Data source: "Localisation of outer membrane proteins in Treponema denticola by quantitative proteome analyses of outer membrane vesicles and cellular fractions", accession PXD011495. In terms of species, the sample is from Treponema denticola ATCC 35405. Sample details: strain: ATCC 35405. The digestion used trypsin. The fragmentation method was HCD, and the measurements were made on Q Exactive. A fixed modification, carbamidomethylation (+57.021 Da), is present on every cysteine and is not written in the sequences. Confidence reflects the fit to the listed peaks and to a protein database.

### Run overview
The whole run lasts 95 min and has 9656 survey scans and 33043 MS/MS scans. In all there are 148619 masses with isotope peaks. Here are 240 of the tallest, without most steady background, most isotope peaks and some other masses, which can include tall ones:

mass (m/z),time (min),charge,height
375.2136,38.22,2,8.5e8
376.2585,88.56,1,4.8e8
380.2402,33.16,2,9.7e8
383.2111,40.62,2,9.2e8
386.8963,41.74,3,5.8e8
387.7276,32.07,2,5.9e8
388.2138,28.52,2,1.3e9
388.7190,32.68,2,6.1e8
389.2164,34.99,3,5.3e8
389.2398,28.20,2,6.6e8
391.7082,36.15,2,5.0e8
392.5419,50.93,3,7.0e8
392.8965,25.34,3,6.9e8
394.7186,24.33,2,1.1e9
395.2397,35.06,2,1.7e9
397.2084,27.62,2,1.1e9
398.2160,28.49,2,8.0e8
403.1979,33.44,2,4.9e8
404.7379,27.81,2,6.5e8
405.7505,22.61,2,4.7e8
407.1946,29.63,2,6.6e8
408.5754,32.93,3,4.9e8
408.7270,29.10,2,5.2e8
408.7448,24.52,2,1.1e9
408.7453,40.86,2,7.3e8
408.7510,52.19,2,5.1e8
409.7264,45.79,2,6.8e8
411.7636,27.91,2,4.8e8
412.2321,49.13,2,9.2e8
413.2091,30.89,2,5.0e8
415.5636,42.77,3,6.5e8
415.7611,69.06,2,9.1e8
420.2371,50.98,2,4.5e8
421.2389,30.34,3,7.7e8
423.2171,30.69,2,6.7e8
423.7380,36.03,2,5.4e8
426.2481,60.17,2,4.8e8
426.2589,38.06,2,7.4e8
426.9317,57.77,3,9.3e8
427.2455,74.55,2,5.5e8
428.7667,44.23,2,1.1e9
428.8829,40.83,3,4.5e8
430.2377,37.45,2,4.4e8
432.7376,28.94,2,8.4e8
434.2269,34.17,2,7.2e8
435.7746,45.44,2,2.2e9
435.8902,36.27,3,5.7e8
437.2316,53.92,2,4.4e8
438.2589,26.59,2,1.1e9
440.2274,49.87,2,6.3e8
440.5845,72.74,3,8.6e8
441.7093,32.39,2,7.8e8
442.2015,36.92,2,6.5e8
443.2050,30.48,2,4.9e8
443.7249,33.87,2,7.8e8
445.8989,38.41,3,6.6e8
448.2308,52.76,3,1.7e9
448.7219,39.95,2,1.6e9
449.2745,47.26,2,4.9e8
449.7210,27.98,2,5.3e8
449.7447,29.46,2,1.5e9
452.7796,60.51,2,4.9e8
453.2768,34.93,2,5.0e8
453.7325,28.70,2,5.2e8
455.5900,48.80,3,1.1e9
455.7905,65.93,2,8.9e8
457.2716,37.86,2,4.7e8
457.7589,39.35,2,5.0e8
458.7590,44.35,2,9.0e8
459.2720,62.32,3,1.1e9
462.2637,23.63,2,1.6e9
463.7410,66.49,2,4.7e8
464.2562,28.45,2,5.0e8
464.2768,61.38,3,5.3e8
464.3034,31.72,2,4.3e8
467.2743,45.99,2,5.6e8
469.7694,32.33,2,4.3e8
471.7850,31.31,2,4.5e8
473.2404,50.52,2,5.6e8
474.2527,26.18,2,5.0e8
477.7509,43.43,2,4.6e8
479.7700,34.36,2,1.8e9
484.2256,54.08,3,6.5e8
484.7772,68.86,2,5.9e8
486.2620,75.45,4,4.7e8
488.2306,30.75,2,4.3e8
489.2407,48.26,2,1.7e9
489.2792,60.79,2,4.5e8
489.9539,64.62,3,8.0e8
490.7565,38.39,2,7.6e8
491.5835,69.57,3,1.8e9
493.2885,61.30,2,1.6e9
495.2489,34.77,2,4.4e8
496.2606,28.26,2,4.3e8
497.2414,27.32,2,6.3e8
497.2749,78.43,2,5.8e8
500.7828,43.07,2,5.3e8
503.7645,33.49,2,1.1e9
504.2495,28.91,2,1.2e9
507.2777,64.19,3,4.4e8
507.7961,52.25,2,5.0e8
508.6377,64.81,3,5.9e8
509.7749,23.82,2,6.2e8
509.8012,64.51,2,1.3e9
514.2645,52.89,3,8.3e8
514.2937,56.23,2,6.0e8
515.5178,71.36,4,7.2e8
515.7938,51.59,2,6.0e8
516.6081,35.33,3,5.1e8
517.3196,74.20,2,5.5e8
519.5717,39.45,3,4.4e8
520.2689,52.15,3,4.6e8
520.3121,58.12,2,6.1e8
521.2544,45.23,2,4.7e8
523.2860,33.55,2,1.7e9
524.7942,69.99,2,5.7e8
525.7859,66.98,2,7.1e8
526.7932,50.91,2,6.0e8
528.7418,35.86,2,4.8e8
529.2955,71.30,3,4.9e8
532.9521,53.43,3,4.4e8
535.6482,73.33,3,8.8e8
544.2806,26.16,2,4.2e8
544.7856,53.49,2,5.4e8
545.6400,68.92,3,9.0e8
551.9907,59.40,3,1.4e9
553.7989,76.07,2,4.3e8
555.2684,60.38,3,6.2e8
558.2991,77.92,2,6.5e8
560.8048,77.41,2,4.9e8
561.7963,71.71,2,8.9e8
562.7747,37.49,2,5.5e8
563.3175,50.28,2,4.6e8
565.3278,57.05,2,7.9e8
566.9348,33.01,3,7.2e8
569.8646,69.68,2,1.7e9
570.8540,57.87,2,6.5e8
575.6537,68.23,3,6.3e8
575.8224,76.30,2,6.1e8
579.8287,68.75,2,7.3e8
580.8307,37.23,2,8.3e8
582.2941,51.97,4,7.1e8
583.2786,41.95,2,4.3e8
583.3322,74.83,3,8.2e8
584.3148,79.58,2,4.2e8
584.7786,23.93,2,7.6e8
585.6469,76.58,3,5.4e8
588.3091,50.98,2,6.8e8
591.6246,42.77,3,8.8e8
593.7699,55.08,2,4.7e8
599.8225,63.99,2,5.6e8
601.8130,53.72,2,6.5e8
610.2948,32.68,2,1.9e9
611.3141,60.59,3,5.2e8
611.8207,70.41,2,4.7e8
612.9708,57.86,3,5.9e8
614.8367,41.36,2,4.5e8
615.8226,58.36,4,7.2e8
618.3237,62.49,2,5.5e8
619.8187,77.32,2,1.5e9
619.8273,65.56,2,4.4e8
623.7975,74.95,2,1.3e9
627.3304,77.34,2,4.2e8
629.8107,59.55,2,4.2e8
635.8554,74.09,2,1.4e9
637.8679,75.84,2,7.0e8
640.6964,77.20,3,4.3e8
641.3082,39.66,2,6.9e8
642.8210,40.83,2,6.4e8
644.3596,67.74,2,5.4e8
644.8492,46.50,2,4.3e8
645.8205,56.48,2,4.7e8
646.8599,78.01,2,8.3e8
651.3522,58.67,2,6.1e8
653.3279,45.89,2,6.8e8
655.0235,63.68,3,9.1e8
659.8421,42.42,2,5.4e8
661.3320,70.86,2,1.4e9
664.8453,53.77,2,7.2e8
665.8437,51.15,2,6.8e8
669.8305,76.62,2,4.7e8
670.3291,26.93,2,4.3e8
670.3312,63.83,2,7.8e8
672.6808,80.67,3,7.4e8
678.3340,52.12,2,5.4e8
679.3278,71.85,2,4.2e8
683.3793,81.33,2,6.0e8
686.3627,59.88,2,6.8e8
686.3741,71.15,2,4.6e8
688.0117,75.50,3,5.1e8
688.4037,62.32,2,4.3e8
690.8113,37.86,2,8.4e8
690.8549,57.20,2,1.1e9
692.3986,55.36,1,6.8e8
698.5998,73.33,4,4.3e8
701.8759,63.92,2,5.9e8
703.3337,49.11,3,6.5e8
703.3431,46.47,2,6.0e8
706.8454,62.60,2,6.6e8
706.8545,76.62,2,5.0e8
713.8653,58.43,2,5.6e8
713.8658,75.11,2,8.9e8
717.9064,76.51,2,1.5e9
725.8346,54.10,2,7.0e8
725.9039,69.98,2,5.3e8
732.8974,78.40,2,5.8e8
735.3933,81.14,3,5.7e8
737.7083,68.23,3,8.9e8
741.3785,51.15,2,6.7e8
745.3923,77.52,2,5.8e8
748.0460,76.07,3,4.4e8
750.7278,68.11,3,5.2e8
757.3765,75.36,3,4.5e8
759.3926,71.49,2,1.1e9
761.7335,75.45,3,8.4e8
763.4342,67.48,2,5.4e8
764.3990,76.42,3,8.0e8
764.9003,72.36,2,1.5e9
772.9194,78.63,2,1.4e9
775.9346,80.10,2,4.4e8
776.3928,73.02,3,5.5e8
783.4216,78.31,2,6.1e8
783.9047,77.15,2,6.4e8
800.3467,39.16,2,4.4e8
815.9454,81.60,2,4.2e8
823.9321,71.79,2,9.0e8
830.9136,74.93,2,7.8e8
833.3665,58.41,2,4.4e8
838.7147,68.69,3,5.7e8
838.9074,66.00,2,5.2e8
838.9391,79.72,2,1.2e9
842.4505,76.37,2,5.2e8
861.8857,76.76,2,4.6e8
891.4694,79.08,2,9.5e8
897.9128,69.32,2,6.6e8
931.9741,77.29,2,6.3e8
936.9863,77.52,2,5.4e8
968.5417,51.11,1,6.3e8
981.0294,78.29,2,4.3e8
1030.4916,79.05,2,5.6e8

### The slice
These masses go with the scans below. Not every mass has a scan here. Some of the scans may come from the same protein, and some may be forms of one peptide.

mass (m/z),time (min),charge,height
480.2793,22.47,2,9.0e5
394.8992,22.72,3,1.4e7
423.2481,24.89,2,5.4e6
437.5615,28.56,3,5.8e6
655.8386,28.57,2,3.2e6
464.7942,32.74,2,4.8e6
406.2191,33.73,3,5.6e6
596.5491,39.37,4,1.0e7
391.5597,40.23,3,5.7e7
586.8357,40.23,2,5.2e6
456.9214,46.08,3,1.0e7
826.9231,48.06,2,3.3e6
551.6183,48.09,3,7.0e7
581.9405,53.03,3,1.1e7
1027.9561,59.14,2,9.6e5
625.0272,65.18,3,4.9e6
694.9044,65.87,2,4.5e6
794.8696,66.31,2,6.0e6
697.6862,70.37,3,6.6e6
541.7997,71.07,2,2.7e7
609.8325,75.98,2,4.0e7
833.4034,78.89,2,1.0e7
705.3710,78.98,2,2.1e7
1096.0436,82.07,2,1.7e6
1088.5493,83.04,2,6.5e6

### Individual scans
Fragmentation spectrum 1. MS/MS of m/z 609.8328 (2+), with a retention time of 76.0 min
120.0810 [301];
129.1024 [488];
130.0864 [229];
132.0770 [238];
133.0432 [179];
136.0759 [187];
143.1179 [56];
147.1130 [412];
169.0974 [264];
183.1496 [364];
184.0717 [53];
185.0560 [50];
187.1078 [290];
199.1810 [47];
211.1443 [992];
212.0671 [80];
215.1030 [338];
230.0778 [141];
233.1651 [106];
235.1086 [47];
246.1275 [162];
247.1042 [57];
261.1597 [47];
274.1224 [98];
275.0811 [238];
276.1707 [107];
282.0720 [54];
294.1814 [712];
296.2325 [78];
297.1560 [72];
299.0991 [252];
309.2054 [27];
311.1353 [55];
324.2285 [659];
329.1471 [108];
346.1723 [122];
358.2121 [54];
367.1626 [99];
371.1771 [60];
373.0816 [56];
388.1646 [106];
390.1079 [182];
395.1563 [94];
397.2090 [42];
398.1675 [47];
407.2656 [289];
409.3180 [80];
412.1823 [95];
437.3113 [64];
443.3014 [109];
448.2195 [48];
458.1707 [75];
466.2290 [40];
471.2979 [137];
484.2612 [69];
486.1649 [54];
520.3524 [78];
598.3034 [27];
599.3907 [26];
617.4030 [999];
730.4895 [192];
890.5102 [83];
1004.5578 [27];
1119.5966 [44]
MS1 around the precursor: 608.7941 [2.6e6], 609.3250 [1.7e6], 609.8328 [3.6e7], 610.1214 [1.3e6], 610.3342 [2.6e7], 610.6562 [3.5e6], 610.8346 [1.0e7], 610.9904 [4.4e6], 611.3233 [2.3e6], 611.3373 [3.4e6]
Peak labels:
- y5, 617.4030
- y2, 294.1814
- internal LPL, 324.2285
- y1-H2O, 129.1024
- y1, 147.1130
- b2, 215.1030
- Imm-F, 120.0810
- a2, 187.1078
- y3, 407.2656
- y1-NH3, 130.0864
- y6, 730.4895
- internal DNC, 390.1079
- Imm-C(cam), 133.0432
- internal PLIF, 471.2979
- b3, 329.1471
- y2-H2O, 276.1707
- internal NCL, 388.1646
- y7, 890.5102
- y4, 520.3524
- internal CLPL, 484.2612
- internal LPLI, 437.3113
- internal CLP, 371.1771
- b3-H2O, 311.1353
- y9, 1119.5966
- y8, 1004.5578
- y5++, 309.2054
Putative peptide: VDNCLPLIFK
Confidence in the match: very strong

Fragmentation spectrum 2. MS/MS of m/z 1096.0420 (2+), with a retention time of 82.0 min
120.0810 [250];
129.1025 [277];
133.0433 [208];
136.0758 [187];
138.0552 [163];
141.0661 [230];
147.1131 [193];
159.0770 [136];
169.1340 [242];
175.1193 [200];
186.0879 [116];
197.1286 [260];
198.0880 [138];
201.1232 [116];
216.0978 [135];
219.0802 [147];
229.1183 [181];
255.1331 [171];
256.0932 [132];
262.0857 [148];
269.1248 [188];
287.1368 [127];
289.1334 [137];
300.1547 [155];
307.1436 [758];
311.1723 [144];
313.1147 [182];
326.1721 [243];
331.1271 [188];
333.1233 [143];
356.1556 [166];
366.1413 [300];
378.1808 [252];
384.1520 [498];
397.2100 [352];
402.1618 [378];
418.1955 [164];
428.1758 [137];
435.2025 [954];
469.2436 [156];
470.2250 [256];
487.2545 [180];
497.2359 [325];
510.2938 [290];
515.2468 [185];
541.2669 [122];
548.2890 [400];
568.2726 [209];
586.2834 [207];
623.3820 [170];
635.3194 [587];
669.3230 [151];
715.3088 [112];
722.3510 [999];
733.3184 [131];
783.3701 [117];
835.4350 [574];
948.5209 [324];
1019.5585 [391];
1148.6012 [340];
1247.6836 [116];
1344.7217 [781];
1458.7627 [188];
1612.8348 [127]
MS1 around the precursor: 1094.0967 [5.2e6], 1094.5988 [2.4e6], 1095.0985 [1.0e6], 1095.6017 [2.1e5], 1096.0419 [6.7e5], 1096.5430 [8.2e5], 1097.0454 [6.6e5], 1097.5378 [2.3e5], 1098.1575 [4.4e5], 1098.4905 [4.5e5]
Peak labels:
- y7, 722.3510
- y4, 435.2025
- y13, 1344.7217
- y2, 307.1436
- y6, 635.3194
- y8, 835.4350
- b5-H2O, 384.1520
- y5, 548.2890
- y10, 1019.5585
- b5, 402.1618
- internal PVEA, 397.2100
- y11, 1148.6012
- b6-H2O, 497.2359
- y9, 948.5209
- internal PVEAL, 510.2938
- y1-H2O, 129.1025
- internal PV, 197.1286
- y3, 378.1808
- internal PVE, 326.1721
- internal PV-CO, 169.1340
- internal GT-H2O, 141.0661
- b7-H2O, 568.2726
- Imm-C(cam), 133.0433
- b7, 586.2834
- y1, 147.1131
- internal GGTD, 331.1271
- y14, 1458.7627
- b4-H2O, 269.1248
- b6, 515.2468
- internal DL, 229.1183
- a6, 487.2545
- internal PVEALL, 623.3820
- internal DLA, 300.1547
- b8-CH4SO, 669.3230
- internal M[Oxidation]N, 262.0857
- internal AM[Oxidation], 219.0802
- internal NPV, 311.1723
- internal AM[Oxidation]N, 333.1233
- internal GGT-H2O, 198.0880
- y2-H2O, 289.1334
- internal GT, 159.0770
- internal GGT, 216.0978
- b8, 733.3184
- y16-CH4SO, 1612.8348
- b4, 287.1368
- b9-CH4SO, 783.3701
- internal LS, 201.1232
- b3, 186.0879
- b8-H2O, 715.3088
Putative peptide: AGGTDLAM[Oxidation]NPVEALLSSLGACK
Confidence in the match: very strong

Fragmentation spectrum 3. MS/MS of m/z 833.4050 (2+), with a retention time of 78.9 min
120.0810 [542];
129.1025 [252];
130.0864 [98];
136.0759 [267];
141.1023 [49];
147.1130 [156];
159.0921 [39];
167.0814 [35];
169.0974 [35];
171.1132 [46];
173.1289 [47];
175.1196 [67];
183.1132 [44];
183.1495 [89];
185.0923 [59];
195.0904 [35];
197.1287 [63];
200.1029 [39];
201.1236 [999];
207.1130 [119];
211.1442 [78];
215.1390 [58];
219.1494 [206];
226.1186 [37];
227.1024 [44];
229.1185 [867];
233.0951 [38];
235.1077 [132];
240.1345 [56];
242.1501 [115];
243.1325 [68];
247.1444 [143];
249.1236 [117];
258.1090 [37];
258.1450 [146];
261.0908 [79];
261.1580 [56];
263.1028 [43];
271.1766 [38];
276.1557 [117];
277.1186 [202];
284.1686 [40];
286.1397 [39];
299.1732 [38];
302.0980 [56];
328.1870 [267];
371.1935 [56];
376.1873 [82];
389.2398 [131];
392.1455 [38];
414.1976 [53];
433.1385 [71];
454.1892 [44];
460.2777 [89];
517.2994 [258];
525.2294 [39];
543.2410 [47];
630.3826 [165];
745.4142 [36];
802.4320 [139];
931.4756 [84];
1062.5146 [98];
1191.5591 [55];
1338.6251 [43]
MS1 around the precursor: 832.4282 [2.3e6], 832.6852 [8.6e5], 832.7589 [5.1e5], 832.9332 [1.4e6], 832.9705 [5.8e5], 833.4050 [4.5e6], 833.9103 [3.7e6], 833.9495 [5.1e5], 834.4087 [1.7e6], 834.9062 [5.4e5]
Peak labels:
- a2, 201.1236
- b2, 229.1185
- Imm-F, 120.0810
- b3, 328.1870
- y5, 517.2994
- y1-H2O, 129.1025
- internal VF-CO, 219.1494
- internal FE, 277.1186
- y6, 630.3826
- y1, 147.1130
- y2-H2O, 258.1450
- internal VF, 247.1444
- y8, 802.4320
- y3, 389.2398
- y2, 276.1557
- internal FE-CO, 249.1236
- internal IGA, 242.1501
- y1-NH3, 130.0864
- y10, 1062.5146
- y4, 460.2777
- y9, 931.4756
- internal VFE, 376.1873
- internal EM, 261.0908
- internal MEGD, 433.1385
- internal LE, 243.1325
- internal LE-CO, 215.1390
- internal GALE, 371.1935
- internal EGD, 302.0980
- y11, 1191.5591
- internal IG, 171.1132
- y12, 1338.6251
- internal GDI, 286.1397
- internal EM-CO, 233.0951
- y7, 745.4142
Putative peptide: DIVFEMEGDIGALEK
Confidence in the match: very strong

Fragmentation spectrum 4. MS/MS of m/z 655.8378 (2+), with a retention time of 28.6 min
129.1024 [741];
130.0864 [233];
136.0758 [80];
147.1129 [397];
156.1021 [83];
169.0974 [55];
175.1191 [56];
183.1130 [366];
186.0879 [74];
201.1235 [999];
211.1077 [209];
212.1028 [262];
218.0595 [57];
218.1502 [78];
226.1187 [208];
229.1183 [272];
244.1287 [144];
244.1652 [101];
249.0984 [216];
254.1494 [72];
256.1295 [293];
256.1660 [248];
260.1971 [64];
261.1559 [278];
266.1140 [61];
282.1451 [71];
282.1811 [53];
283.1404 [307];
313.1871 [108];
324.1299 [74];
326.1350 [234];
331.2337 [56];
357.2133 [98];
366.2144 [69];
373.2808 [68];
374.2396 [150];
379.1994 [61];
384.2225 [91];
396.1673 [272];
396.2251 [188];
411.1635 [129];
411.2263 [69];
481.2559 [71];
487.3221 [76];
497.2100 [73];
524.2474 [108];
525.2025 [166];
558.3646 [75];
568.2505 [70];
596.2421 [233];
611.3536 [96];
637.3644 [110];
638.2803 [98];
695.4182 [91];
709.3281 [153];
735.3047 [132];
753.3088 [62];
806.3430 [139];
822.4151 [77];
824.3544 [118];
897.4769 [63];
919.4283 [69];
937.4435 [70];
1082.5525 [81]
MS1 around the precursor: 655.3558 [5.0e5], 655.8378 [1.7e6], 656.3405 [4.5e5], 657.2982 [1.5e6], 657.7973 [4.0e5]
Peak labels:
- a2, 201.1235
- y1-H2O, 129.1024
- y1, 147.1129
- y2, 261.1559
- b2, 229.1183
- y1-NH3, 130.0864
- b2-H2O, 211.1077
- y3, 374.2396
- y2-NH3, 244.1287
- b8-H2O, 806.3430
- b7-H2O, 735.3047
- internal SDHA, 411.1635
- b8, 824.3544
- y3-NH3, 357.2133
- y6, 695.4182
- y10, 1082.5525
- y4, 487.3221
- y5, 558.3646
- internal DHA, 324.1299
- b3-H2O, 282.1451
- b9, 937.4435
- b9-H2O, 919.4283
- y8, 897.4769
- b7, 753.3088
Putative peptide: EVANSDHAILNK
Confidence in the match: very strong

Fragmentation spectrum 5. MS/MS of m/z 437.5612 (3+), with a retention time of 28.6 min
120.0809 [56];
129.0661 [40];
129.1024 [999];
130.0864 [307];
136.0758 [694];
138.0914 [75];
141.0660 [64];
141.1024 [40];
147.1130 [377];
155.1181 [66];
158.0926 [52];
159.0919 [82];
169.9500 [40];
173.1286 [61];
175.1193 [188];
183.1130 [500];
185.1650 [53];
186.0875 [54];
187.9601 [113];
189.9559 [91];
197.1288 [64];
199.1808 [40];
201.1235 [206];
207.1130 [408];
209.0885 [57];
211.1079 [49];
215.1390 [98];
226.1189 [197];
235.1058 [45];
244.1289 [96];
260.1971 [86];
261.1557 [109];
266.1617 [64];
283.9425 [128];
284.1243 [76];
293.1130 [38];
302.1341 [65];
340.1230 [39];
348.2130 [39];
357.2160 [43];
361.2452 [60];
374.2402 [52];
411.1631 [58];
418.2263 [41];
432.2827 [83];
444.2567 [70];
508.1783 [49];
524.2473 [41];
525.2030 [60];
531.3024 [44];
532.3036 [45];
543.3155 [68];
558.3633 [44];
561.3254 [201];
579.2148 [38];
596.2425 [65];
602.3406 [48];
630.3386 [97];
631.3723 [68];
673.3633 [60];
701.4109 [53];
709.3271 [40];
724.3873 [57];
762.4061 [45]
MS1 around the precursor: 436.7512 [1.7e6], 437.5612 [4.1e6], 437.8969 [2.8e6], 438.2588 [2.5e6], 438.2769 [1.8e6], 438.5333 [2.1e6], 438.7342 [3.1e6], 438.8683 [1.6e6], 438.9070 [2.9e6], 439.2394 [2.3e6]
The same neutral mass as scan 4, in a different charge state and at about the same time. The peaks in common include that scan's y1, y2, y3 and y5.
Peak labels:
- y1-H2O, 129.1024
- y1, 147.1130
- y1-NH3, 130.0864
- a2, 201.1235
- y2, 261.1557
- y2-NH3, 244.1289
- y3, 374.2402
- b2-H2O, 211.1079
- y5, 558.3633
- y3-NH3, 357.2160
- y6++, 348.2130
Putative peptide: EVANSDHAILNK
Confidence in the match: strong

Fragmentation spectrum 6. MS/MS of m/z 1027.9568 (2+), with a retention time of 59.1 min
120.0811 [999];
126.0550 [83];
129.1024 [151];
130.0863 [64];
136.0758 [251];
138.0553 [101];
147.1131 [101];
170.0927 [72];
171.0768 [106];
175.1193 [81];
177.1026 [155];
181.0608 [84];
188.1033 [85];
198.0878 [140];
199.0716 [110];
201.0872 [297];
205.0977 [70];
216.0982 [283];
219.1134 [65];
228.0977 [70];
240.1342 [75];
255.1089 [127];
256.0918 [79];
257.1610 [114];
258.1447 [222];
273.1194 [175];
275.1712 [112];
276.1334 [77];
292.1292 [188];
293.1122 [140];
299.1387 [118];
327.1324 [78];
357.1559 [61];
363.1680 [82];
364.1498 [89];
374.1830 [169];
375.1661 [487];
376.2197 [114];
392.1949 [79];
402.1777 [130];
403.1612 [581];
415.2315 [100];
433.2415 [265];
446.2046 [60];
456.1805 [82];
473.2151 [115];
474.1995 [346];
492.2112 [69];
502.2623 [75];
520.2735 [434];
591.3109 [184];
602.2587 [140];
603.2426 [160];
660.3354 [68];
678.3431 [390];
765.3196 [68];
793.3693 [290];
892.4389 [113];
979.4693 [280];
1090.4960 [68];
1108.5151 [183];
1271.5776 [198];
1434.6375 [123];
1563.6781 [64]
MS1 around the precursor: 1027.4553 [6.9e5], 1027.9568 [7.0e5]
Peak labels:
- Imm-F, 120.0811
- b4-NH3, 403.1612
- y5, 520.2735
- y7, 678.3431
- b5-NH3, 474.1995
- internal AE, 201.0872
- y8, 793.3693
- b2, 216.0982
- y10, 979.4693
- y4, 433.2415
- Imm-Y, 136.0758
- y2-NH3, 258.1447
- y12, 1271.5776
- internal SGF, 292.1292
- y6, 591.3109
- y11, 1108.5151
- b3, 273.1194
- b6-NH3, 603.2426
- internal GF-CO, 177.1026
- y1-H2O, 129.1024
- b2-H2O, 198.0878
- internal EY, 293.1122
- b6-H2O, 602.2587
- b4-H2O, 402.1777
- b3-H2O, 255.1089
- y13, 1434.6375
- internal YY-CO, 299.1387
- b5-H2O, 473.2151
- y3, 376.2197
- y2-H2O, 257.1610
- y9, 892.4389
- y2, 275.1712
- b2-NH3, 199.0716
- y1, 147.1131
- y4-H2O, 415.2315
- internal AEY, 364.1498
- a2, 188.1033
- internal EYY, 456.1805
- internal SGFA, 363.1680
- b3-NH3, 256.0918
- internal YY, 327.1324
- internal GFA, 276.1334
- y5-H2O, 502.2623
- internal GF, 205.0977
- b7-H2O, 765.3196
- y11-H2O, 1090.4960
- y7-H2O, 660.3354
- internal FA, 219.1134
- y1-NH3, 130.0863
- y14, 1563.6781
Putative peptide: QSGFAEYYESVDSASGTQK via the M+1 peak
Confidence in the match: very strong

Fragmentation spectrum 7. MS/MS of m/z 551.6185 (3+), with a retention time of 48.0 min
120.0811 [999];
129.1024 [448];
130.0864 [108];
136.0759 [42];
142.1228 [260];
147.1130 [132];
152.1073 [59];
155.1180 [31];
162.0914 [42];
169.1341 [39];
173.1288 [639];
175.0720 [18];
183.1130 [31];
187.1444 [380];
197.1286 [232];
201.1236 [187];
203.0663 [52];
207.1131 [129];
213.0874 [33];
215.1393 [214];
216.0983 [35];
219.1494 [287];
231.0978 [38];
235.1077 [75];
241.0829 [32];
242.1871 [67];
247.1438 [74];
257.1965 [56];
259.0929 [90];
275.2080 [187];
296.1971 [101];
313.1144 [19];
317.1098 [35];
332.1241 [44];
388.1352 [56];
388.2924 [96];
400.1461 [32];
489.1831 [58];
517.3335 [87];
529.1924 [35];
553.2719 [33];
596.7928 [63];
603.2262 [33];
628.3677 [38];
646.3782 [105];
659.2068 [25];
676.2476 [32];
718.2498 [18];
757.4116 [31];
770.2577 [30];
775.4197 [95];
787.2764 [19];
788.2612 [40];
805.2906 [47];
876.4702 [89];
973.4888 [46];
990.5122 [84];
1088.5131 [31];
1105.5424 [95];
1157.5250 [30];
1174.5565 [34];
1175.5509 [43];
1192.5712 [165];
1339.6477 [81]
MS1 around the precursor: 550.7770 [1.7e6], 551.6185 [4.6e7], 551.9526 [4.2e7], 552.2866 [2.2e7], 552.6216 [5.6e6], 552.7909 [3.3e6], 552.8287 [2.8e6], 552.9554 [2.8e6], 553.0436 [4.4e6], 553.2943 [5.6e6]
Peak labels:
- Imm-F, 120.0811
- internal TV-CO, 173.1288
- y1-H2O, 129.1024
- a2, 187.1444
- internal VF-CO, 219.1494
- b2-H2O, 197.1286
- b2, 215.1393
- internal TV, 201.1236
- y2, 275.2080
- y10, 1192.5712
- y1, 147.1130
- internal FS-CO, 207.1131
- y1-NH3, 130.0864
- y5, 646.3782
- b3-H2O, 296.1971
- y3, 388.2924
- y9, 1105.5424
- y6, 775.4197
- internal EE, 259.0929
- y7, 876.4702
- y4, 517.3335
- y8, 990.5122
- y11, 1339.6477
- internal FS, 235.1077
- internal VF, 247.1438
- internal IK, 242.1871
- y10++, 596.7928
- internal TEEE, 489.1831
- internal EEE, 388.1352
- y2-H2O, 257.1965
- internal SD, 203.0663
- y8-NH3, 973.4888
- y10-NH3, 1175.5509
- y5-H2O, 628.3677
- internal TE, 231.0978
- internal SDN, 317.1098
- internal NT, 216.0983
- y10-H2O, 1174.5565
- internal TE-H2O, 213.0874
- y9++, 553.2719
- internal EE-H2O, 241.0829
- y6-H2O, 757.4116
- internal TV-H2O, 183.1130
- y9-NH3, 1088.5131
- internal SD-CO, 175.0720
Putative peptide: ITVFSDNTEEEIKK
Confidence in the match: very strong

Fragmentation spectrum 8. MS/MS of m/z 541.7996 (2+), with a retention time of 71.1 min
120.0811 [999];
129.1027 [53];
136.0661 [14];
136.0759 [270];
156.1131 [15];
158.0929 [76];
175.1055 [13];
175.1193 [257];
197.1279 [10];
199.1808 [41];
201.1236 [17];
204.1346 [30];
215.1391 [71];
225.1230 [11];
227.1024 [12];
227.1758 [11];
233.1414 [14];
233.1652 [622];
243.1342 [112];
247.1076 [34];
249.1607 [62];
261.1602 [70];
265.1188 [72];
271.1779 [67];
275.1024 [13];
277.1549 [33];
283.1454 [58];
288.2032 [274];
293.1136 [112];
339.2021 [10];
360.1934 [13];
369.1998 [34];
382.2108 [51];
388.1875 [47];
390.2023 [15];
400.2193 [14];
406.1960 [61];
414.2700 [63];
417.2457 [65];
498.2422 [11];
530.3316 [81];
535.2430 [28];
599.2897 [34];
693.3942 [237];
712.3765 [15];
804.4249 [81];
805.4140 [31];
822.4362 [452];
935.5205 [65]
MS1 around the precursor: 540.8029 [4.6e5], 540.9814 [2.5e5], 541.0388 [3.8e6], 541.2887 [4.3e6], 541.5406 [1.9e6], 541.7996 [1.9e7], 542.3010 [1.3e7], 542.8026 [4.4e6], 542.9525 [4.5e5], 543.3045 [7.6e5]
Peak labels:
- Imm-F, 120.0811
- a2, 233.1652
- y6, 822.4362
- y2, 288.2032
- Imm-Y, 136.0759
- y1, 175.1193
- y5, 693.3942
- internal IE, 243.1342
- internal EY, 293.1136
- y6-H2O, 804.4249
- y4, 530.3316
- y1-NH3, 158.0929
- internal EY-CO, 265.1188
- internal IE-CO, 215.1391
- b2, 261.1602
- y2-NH3, 271.1779
- y3, 417.2457
- y7, 935.5205
- internal YI-CO, 249.1607
- internal IEY, 406.1960
- internal IEY-H2O, 388.1875
- internal YI, 277.1549
- y6-NH3, 805.4140
- internal EYIE, 535.2430
- b3, 390.2023
- y3-NH3, 400.2193
- internal EY-H2O, 275.1024
- internal IE-H2O, 225.1230
Putative peptide: FIEYIELR
Confidence in the match: very strong

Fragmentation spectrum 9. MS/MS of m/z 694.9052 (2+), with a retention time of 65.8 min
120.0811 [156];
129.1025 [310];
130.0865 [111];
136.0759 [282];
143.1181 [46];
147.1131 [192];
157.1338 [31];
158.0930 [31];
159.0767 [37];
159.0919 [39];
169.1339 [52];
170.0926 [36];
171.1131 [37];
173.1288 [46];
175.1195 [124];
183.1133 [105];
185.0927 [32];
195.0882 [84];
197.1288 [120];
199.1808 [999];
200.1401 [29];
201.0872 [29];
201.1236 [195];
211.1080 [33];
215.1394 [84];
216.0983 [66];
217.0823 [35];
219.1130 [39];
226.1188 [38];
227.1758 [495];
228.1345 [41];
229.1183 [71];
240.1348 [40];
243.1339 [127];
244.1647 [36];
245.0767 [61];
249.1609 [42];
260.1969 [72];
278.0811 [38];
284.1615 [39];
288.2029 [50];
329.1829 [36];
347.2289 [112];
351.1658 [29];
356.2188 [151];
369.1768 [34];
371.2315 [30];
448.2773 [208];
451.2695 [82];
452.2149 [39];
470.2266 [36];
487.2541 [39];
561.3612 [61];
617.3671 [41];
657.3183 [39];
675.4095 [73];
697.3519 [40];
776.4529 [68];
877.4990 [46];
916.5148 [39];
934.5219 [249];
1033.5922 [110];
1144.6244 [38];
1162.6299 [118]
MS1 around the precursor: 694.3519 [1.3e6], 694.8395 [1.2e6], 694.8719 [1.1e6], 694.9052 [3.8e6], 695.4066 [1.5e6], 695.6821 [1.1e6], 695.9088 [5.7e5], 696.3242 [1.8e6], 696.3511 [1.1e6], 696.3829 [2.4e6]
Peak labels:
- a2, 199.1808
- b2, 227.1758
- y1-H2O, 129.1025
- y9, 934.5219
- y4, 448.2773
- internal SL, 201.1236
- y1, 147.1131
- b3, 356.2188
- internal IE, 243.1339
- internal IT-H2O, 197.1288
- y11, 1162.6299
- y3, 347.2289
- y1-NH3, 130.0865
- y10, 1033.5922
- internal SL-H2O, 183.1133
- internal IT, 215.1394
- y6, 675.4095
- y2, 260.1969
- internal EV, 229.1183
- y7, 776.4529
- internal TN, 216.0983
- y5, 561.3612
- y8, 877.4990
- internal SL-CO, 173.1288
- internal NI, 228.1345
- y9-H2O, 916.5148
- y11-H2O, 1144.6244
- internal GT, 159.0767
- internal TNI, 329.1829
- internal EV-H2O, 211.1080
- internal NI-CO, 200.1401
Putative peptide: LIEVGTTNITSLK
Confidence in the match: very strong

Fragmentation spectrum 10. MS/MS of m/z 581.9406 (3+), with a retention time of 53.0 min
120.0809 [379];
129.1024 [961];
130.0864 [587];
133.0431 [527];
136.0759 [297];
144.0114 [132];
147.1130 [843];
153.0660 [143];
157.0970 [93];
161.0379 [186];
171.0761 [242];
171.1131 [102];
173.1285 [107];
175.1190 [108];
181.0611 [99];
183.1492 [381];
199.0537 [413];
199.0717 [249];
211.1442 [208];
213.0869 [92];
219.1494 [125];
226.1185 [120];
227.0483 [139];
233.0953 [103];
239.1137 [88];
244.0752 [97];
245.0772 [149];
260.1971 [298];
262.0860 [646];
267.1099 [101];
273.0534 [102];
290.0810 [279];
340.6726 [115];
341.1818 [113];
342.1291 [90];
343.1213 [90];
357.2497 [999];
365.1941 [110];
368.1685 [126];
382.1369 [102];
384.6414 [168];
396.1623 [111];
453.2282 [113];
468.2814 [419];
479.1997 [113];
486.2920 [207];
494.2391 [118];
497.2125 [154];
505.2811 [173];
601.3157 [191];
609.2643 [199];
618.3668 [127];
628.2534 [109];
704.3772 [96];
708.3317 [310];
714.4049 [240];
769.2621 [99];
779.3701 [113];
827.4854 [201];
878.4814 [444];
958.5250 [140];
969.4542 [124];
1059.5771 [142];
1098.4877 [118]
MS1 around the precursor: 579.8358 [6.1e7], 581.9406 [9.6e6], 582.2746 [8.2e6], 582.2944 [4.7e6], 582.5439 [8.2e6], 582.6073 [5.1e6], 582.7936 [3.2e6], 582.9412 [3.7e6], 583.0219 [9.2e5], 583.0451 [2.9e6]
Peak labels:
- y3, 357.2497
- y1-H2O, 129.1024
- y1, 147.1130
- a2, 262.0860
- y1-NH3, 130.0864
- a1, 133.0431
- y4-H2O, 468.2814
- internal PL-CO, 183.1492
- y2, 260.1971
- b2, 290.0810
- y6, 714.4049
- internal PL, 211.1442
- y4, 486.2920
- y7, 827.4854
- y5, 601.3157
- b7-H2O++, 384.6414
- internal DE, 245.0772
- y9, 1059.5771
- y8, 958.5250
- internal SGNH, 396.1623
- internal TM, 233.0953
- b7-NH3, 769.2621
- b6++, 343.1213
- internal DEP, 342.1291
- internal HT, 239.1137
Putative peptide: CESGNHTMLLDEPLK
Confidence in the match: very strong

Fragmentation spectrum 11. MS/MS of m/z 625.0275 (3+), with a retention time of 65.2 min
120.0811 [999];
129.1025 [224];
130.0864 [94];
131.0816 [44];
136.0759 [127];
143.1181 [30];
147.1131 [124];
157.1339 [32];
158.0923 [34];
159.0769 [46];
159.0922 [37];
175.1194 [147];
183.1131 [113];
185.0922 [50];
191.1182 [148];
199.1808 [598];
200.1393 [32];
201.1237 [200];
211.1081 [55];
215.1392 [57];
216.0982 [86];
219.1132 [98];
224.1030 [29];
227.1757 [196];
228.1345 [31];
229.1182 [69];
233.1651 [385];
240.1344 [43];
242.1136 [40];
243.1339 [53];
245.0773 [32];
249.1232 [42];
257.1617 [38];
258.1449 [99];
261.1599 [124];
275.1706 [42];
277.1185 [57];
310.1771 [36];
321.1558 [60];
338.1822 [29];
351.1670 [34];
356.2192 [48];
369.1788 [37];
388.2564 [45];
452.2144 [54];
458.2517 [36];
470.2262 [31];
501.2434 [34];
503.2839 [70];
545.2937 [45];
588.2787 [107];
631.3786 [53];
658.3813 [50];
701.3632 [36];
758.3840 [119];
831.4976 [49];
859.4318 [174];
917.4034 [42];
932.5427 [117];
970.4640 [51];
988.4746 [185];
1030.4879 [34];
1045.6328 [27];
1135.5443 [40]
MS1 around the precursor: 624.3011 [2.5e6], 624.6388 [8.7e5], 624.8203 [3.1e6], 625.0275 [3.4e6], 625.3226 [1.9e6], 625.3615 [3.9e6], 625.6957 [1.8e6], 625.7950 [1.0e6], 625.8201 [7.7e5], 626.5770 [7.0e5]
Relative to scan 9, this peptide measures about 484.26 Da heavier. The peaks in common include that scan's b2, b3 and y1. Shifted by that mass: scan 9's y3 to 831.4976 (y7 here), y4 to 932.5427 (y8 here), y5 to 1045.6328 (y9 here).
Peak labels:
- a2, 199.1808
- y1-H2O, 129.1025
- b2, 227.1757
- y1, 147.1131
- y8, 932.5427
- y2-NH3, 258.1449
- y1-NH3, 130.0864
- y4, 503.2839
- y5, 631.3786
- y7, 831.4976
- b3, 356.2192
- y3, 388.2564
- y2, 275.1706
- y2-H2O, 257.1617
- y9, 1045.6328
Putative peptide: LIEVGTTNITSLKDIQK
Confidence in the match: very strong

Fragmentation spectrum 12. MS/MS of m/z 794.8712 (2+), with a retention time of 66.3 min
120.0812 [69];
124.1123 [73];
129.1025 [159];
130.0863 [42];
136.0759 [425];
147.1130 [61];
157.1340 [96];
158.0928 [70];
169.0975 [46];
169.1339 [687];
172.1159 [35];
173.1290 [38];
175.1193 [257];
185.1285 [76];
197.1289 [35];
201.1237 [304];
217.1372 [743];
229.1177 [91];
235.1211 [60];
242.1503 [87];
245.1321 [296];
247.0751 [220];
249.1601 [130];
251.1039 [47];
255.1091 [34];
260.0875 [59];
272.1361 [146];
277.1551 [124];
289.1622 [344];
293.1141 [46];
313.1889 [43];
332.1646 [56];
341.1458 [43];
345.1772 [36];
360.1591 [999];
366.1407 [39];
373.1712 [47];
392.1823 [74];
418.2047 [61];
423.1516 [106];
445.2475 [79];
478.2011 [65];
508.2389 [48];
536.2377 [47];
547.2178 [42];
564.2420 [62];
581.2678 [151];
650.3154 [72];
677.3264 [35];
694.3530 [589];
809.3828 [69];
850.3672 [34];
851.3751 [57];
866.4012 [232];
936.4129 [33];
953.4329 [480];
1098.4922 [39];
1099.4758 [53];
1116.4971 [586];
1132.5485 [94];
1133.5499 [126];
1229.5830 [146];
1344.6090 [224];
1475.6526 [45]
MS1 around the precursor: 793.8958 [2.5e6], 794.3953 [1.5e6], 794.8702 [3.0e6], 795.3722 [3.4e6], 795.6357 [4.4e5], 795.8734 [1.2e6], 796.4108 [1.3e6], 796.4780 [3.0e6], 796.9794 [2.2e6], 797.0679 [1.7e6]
Peak labels:
- b3, 360.1591
- a2, 217.1372
- y5, 694.3530
- y9, 1116.4971
- y8, 953.4329
- Imm-Y, 136.0759
- y2, 289.1622
- internal DI-CO, 201.1237
- b2, 245.1321
- y1, 175.1193
- y7, 866.4012
- y11, 1344.6090
- internal MD, 247.0751
- y4, 581.2678
- y10, 1229.5830
- y2-NH3, 272.1361
- internal IY-CO, 249.1601
- internal IY, 277.1551
- internal YSGD, 423.1516
- internal DI, 229.1177
- internal DIY, 392.1823
- y1-NH3, 158.0928
- y6, 809.3828
- y4-NH3, 564.2420
- y3, 418.2047
- internal SGD, 260.0875
- a3, 332.1646
- y9-NH3, 1099.4758
- internal YS, 251.1039
- internal SGDI, 373.1712
- internal YE, 293.1141
- y12, 1475.6526
- y9-H2O, 1098.4922
- y5-NH3, 677.3264
- y8-NH3, 936.4129
Putative peptide: IMDIYSGDIYENR
Confidence in the match: very strong

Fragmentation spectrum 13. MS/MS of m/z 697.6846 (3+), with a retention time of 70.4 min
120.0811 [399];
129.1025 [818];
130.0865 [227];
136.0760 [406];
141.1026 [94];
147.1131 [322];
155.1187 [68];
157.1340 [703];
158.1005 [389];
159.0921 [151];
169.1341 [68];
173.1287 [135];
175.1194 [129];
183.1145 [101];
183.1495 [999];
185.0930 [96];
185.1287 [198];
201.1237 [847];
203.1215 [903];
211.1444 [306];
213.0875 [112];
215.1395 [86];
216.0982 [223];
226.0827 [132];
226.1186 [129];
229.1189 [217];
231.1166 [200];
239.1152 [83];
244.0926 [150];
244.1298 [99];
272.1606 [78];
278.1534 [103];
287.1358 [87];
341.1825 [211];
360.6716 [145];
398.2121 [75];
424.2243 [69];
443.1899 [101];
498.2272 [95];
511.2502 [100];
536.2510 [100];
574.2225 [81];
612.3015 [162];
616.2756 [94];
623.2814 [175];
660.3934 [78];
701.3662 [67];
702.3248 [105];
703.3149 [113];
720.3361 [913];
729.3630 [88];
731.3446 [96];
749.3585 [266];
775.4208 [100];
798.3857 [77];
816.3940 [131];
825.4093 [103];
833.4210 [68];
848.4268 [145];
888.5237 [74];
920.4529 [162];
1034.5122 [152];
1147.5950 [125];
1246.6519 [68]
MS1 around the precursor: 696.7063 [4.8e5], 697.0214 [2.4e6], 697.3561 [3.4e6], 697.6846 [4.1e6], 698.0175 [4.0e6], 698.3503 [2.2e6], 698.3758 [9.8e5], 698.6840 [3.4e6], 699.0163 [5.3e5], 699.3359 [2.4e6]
Peak labels:
- y1-H2O, 129.1025
- a2, 157.1340
- Imm-Y, 136.0760
- y1, 147.1131
- y6, 749.3585
- y1-NH3, 130.0865
- b2, 185.1287
- y5, 612.3015
- y8, 1034.5122
- Imm-W, 159.0921
- y7, 848.4268
- y9, 1147.5950
- b15-H2O++, 825.4093
- y4, 511.2502
- y6-H2O, 731.3446
- internal NTA, 287.1358
- y3, 424.2243
- y10, 1246.6519
Putative peptide: AINENTAMVLWVHTSNYK
Confidence in the match: very strong

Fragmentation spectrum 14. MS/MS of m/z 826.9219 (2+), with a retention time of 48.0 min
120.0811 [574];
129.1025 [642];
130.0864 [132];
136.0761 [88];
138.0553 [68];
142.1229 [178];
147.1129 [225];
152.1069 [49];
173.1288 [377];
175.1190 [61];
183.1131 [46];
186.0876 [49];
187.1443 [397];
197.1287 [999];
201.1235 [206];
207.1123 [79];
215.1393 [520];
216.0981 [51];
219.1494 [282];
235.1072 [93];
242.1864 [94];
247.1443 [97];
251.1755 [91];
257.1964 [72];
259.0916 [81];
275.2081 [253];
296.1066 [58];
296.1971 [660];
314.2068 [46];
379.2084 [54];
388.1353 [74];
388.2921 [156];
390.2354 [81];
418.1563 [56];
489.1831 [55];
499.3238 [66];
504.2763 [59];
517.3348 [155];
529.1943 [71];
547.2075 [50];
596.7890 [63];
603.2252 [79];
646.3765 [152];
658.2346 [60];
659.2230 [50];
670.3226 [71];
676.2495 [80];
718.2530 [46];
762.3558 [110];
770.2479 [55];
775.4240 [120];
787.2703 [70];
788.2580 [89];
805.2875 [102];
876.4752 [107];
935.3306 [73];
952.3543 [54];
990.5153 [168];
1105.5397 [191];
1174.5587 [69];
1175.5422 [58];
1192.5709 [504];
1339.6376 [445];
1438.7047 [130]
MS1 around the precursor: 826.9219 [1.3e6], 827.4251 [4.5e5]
Same neutral mass as scan 7, at another charge and at about the same time. The peaks in common include scan 7's y5, y6, y7, y8, y9, y10, y10++ and y11.
Peak labels:
- b2-H2O, 197.1287
- b3-H2O, 296.1971
- y1-H2O, 129.1025
- Imm-F, 120.0811
- b2, 215.1393
- y10, 1192.5709
- y11, 1339.6376
- a2, 187.1443
- internal TV-CO, 173.1288
- internal VF-CO, 219.1494
- y2, 275.2081
- y1, 147.1129
- internal TV, 201.1235
- y9, 1105.5397
- y8, 990.5153
- y3, 388.2921
- y4, 517.3348
- y5, 646.3765
- y1-NH3, 130.0864
- y12, 1438.7047
- y6, 775.4240
- y7, 876.4752
- internal VF, 247.1443
- internal IK, 242.1864
- internal FS, 235.1072
- internal EE, 259.0916
- internal FS-CO, 207.1123
- internal EEE, 388.1353
- y2-H2O, 257.1964
- y11++, 670.3226
- y10-H2O, 1174.5587
- y4-H2O, 499.3238
- y10++, 596.7890
- y10-NH3, 1175.5422
- internal SDNT, 418.1563
- internal TEEE, 489.1831
- internal NT, 216.0981
- b3, 314.2068
- internal TV-H2O, 183.1131
Putative peptide: ITVFSDNTEEEIKK
Confidence in the match: very strong

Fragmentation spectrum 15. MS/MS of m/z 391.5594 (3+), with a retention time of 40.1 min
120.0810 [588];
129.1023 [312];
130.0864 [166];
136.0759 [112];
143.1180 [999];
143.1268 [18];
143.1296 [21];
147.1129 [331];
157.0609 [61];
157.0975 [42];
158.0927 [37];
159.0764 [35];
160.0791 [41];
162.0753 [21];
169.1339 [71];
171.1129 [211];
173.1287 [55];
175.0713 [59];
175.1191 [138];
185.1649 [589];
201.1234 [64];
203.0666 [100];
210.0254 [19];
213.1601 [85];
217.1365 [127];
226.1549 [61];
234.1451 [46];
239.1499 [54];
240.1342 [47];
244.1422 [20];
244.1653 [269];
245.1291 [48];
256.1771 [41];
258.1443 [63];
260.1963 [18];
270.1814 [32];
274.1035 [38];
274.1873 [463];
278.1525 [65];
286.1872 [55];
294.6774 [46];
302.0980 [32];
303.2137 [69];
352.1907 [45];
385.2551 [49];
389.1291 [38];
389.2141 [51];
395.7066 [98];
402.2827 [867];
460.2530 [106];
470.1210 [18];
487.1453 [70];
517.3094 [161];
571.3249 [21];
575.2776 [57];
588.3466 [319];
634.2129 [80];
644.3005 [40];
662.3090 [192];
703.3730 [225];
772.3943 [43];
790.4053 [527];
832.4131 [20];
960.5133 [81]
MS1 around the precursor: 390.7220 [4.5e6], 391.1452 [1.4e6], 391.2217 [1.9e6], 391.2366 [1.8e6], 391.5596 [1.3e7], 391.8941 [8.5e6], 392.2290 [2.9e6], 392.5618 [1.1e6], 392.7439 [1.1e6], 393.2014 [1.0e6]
Peak labels:
- internal GL-CO, 143.1180
- y3, 402.2827
- a2, 185.1649
- y7, 790.4053
- y1, 147.1129
- y5, 588.3466
- y1-H2O, 129.1023
- y6, 703.3730
- internal GL, 171.1129
- y1-NH3, 130.0864
- y4, 517.3094
- internal SD, 203.0666
- y7++, 395.7066
- b2, 213.1601
- y9, 960.5133
- y2, 303.2137
- internal LS, 201.1234
- internal GLS, 258.1443
- internal SD-CO, 175.0713
- y2-NH3, 286.1872
- internal LS-CO, 173.1287
- y3-NH3, 385.2551
- internal GLS-H2O, 240.1342
- y5++, 294.6774
- y6++, 352.1907
- y7-H2O, 772.3943
- internal VG, 157.0975
- internal VR, 256.1771
- internal SDAD, 389.1291
- internal SDA, 274.1035
- b3, 270.1814
- internal DAD, 302.0980
- y5-NH3, 571.3249
Putative peptide: IVGLSDADVRK
Confidence in the match: very strong

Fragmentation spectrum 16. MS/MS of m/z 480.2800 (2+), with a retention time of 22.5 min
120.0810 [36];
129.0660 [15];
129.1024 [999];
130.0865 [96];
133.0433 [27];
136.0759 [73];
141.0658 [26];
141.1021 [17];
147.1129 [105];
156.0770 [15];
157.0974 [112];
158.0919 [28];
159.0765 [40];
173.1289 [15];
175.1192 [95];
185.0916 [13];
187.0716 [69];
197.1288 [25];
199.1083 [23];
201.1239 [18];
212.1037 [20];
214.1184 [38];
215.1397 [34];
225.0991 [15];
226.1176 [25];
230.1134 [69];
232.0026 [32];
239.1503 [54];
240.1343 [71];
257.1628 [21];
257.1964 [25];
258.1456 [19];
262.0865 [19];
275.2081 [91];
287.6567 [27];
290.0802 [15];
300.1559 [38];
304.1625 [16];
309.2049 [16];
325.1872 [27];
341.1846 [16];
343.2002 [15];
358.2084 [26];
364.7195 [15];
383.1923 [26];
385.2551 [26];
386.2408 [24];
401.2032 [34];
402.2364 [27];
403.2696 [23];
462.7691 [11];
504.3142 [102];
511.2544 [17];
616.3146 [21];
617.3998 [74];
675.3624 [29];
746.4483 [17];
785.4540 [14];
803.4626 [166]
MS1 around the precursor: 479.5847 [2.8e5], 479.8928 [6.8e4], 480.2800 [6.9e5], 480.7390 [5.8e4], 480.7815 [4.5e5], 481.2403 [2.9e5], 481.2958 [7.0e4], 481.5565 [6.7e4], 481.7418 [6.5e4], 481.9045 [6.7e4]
Peak labels:
- a2, 129.1024
- y7, 803.4626
- b2, 157.0974
- y1, 147.1129
- y4, 504.3142
- y1-NH3, 130.0865
- y2, 275.2081
- y5, 617.3998
- internal GE, 187.0716
- internal TQ, 230.1134
- internal GE-CO, 159.0765
- internal GEI, 300.1559
- b3, 214.1184
- internal GEIT, 401.2032
- internal IT, 215.1397
- internal ITQ-H2O, 325.1872
- y7++, 402.2364
- internal TQK, 358.2084
- y3-H2O, 385.2551
- y2-H2O, 257.1964
- internal IT-H2O, 197.1288
- y3-NH3, 386.2408
- y3, 403.2696
- internal QK, 257.1628
- internal TQ-H2O, 212.1037
- y6, 746.4483
- y5++, 309.2049
- y6-H2O++, 364.7195
- internal ITQ, 343.2002
- y7-H2O, 785.4540
Putative peptide: GVGEITQKK
Confidence in the match: very strong

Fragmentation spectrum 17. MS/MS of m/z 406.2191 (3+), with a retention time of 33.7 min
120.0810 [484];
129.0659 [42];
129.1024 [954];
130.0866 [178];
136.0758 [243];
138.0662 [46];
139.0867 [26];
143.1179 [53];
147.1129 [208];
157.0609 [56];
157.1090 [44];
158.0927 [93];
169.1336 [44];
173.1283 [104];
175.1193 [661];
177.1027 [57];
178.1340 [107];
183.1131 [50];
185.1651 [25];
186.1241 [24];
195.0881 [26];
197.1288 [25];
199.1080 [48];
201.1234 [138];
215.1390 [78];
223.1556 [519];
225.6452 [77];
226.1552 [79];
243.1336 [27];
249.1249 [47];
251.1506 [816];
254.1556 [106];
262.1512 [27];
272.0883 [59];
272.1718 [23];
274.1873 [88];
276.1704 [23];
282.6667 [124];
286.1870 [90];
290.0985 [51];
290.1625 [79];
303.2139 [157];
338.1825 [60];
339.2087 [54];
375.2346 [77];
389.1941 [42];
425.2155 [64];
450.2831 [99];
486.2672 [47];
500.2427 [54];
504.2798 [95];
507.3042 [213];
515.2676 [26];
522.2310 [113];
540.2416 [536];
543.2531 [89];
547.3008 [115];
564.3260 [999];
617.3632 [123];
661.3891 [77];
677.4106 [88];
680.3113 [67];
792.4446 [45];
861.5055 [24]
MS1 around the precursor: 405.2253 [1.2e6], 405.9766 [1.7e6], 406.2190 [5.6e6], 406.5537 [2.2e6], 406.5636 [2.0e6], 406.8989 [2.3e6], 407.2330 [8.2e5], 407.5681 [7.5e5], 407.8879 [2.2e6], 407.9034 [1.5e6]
Peak labels:
- y5, 564.3260
- b2, 251.1506
- y1, 175.1193
- b5, 540.2416
- a2, 223.1556
- Imm-F, 120.0810
- y4, 507.3042
- y2, 303.2139
- internal LS, 201.1234
- y5++, 282.6667
- y5-NH3, 547.3008
- b5-H2O, 522.2310
- y4++, 254.1556
- internal LS-CO, 173.1283
- y3, 450.2831
- y1-NH3, 158.0927
- y2-NH3, 286.1870
- y6, 677.4106
- y3++, 225.6452
- b4, 425.2155
- b3, 338.1825
- internal SSD-H2O, 272.0883
- y6++, 339.2087
- internal SSD, 290.0985
- internal LS-H2O, 183.1131
- y7, 792.4446
- y1-H2O, 157.1090
- internal FK, 276.1704
Putative peptide: HLSSDIGGFKR
Confidence in the match: very strong

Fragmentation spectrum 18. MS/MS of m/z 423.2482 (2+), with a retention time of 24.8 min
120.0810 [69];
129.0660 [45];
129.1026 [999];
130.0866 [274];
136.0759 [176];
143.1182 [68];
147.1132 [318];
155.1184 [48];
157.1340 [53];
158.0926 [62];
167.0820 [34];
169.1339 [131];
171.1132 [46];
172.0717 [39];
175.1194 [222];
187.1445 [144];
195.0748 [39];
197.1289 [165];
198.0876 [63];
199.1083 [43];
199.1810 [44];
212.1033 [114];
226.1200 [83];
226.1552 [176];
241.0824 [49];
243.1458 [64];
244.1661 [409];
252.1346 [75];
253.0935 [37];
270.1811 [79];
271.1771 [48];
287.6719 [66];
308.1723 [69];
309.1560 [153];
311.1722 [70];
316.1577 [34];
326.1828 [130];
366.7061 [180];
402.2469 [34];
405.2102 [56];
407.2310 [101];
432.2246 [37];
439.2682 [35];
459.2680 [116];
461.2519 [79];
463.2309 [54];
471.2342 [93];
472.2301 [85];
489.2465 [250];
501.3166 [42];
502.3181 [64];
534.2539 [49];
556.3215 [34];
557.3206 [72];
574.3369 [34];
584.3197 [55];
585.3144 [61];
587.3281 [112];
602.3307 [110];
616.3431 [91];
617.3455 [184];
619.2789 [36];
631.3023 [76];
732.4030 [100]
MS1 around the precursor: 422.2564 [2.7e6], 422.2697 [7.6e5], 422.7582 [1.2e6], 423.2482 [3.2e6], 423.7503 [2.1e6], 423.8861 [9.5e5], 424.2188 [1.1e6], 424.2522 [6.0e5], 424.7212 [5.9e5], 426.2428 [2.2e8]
Peak labels: nothing assigned
Putative peptide: no reliable match

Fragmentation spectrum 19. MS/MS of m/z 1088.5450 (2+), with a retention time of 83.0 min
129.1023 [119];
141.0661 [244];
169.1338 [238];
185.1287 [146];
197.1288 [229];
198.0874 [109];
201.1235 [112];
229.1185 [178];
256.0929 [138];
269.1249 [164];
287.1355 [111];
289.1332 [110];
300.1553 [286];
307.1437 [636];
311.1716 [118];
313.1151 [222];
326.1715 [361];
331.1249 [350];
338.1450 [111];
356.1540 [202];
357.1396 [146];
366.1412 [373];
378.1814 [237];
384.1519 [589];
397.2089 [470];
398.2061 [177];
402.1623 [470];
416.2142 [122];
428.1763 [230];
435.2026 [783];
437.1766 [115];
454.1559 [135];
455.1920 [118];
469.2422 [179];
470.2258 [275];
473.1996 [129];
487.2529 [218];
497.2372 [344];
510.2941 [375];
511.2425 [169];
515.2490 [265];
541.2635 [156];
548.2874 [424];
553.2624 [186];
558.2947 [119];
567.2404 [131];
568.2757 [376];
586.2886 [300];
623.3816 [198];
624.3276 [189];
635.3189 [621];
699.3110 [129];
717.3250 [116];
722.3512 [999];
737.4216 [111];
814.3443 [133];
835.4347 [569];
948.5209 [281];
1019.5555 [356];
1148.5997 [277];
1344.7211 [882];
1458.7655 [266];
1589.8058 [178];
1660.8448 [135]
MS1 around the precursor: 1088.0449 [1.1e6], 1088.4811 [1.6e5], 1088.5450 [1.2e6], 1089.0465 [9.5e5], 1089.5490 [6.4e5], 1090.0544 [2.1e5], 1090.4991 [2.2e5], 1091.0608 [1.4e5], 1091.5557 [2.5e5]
Peak labels:
- y7, 722.3512
- y13, 1344.7211
- y4, 435.2026
- y2, 307.1437
- y6, 635.3189
- b5-H2O, 384.1519
- y8, 835.4347
- internal PVEA, 397.2089
- b5, 402.1623
- y5, 548.2874
- b7-H2O, 568.2757
- internal PVEAL, 510.2941
- internal PVE, 326.1715
- y10, 1019.5555
- internal GGTD, 331.1249
- b6-H2O, 497.2372
- b7, 586.2886
- internal DLA, 300.1553
- y9, 948.5209
- y11, 1148.5997
- y14, 1458.7655
- b6, 515.2490
- internal PV-CO, 169.1338
- y3, 378.1814
- internal PV, 197.1288
- a6, 487.2529
- internal PVEALL, 623.3816
- internal DL, 229.1185
- y15, 1589.8058
- b4-H2O, 269.1249
- internal LA, 185.1287
- y16, 1660.8448
- b9-NH3, 814.3443
- b8-H2O, 699.3110
- y1-H2O, 129.1023
- internal NPV, 311.1716
- b8, 717.3250
- internal LS, 201.1235
- b4, 287.1355
- y2-H2O, 289.1332
Putative peptide: AGGTDLAMNPVEALLSSLGACK via the M+1 peak
Confidence in the match: very strong

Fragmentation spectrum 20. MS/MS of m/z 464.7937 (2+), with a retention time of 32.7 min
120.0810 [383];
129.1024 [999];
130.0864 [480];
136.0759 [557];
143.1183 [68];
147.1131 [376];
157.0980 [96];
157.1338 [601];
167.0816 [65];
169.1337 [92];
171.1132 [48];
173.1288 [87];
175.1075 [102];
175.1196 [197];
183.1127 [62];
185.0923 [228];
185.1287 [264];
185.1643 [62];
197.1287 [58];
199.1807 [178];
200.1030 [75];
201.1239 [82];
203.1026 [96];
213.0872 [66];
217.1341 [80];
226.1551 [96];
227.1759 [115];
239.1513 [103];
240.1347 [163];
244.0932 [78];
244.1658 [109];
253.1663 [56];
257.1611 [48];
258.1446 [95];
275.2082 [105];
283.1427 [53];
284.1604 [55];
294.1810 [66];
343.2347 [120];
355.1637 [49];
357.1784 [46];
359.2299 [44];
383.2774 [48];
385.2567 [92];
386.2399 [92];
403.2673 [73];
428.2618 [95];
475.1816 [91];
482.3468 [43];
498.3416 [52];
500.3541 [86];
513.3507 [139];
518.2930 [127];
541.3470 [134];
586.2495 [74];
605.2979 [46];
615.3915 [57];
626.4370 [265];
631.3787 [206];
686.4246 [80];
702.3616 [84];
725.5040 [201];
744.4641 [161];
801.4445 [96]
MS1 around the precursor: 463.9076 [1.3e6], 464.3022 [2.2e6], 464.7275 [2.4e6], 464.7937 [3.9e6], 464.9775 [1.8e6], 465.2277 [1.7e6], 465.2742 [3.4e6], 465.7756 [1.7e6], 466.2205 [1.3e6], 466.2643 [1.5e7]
Peak labels:
- y1-H2O, 129.1024
- a2, 157.1338
- y1-NH3, 130.0864
- y1, 147.1131
- b2, 185.1287
- y5, 631.3787
- y6, 744.4641
- y4, 518.2930
- y2, 275.2082
- y3-H2O, 385.2567
- y3-NH3, 386.2399
- y3, 403.2673
- internal LDQ, 357.1784
Putative peptide: ALLLDQKK
Confidence in the match: strong

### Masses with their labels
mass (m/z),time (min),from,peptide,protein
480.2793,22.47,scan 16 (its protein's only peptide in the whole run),GVGEITQKK,DNA 3'-5' helicase (Q73K85) (rests on one peptide)
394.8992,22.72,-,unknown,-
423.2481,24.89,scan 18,unknown,-
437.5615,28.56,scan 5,EVANSDHAILNK,"Transcriptional regulator, putative (Q73K55)"
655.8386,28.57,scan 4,EVANSDHAILNK,"Transcriptional regulator, putative (Q73K55)"
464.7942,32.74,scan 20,ALLLDQKK,selA
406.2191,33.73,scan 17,HLSSDIGGFKR,"Transcriptional regulator, putative (Q73K55)"
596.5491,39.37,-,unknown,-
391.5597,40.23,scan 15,IVGLSDADVRK,"Membrane protein, putative (Q73PZ3)"
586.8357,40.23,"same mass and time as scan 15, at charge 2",IVGLSDADVRK,"Membrane protein, putative (Q73PZ3)"
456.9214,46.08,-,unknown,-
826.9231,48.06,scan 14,ITVFSDNTEEEIKK,OsmC family protein (Q73N85)
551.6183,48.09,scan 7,ITVFSDNTEEEIKK,OsmC family protein (Q73N85)
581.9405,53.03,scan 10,CESGNHTMLLDEPLK,OsmC family protein (Q73N85)
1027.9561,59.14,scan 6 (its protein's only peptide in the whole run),QSGFAEYYESVDSASGTQK via the M+1 peak,DNA 3'-5' helicase (Q73K85) (rests on one peptide)
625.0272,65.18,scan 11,LIEVGTTNITSLKDIQK,selA
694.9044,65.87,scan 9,LIEVGTTNITSLK,selA
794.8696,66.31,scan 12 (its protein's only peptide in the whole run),IMDIYSGDIYENR,Uncharacterized protein (Q73R40) (rests on one peptide)
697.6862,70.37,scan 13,AINENTAMVLWVHTSNYK,selA
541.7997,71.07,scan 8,FIEYIELR,OsmC family protein (Q73N85)
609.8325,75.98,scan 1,VDNCLPLIFK,OsmC family protein (Q73N85)
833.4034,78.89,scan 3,DIVFEMEGDIGALEK,OsmC family protein (Q73N85)
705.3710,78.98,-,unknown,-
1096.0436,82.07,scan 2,AGGTDLAM[Oxidation]NPVEALLSSLGACK,OsmC family protein (Q73N85)
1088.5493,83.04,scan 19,AGGTDLAMNPVEALLSSLGACK via the M+1 peak,OsmC family protein (Q73N85)

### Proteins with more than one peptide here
- Scans 1, 2, 3, 7, 8, 10, 14 and 19: 6 peptides of OsmC family protein (TDE_1270, Q73N85). These scans cover residues 18-54, 71-95 and 101-122 of its 144 residues.
- Scans 4, 5 and 17: 2 peptides of Transcriptional regulator, putative (TDE_2367, Q73K55). These scans cover residues 104-115 and 204-214 of its 214 residues.
- Scans 6 and 16: 2 peptides of DNA 3'-5' helicase (TDE_2335, Q73K85). These scans cover residues 412-420 and 507-525 of its 745 residues.
- Scans 9, 11, 13 and 20: 4 peptides of L-seryl-tRNA(Sec) selenium transferase (selA, Q73JT2). These scans cover residues 196-230 and 346-353 of its 448 residues.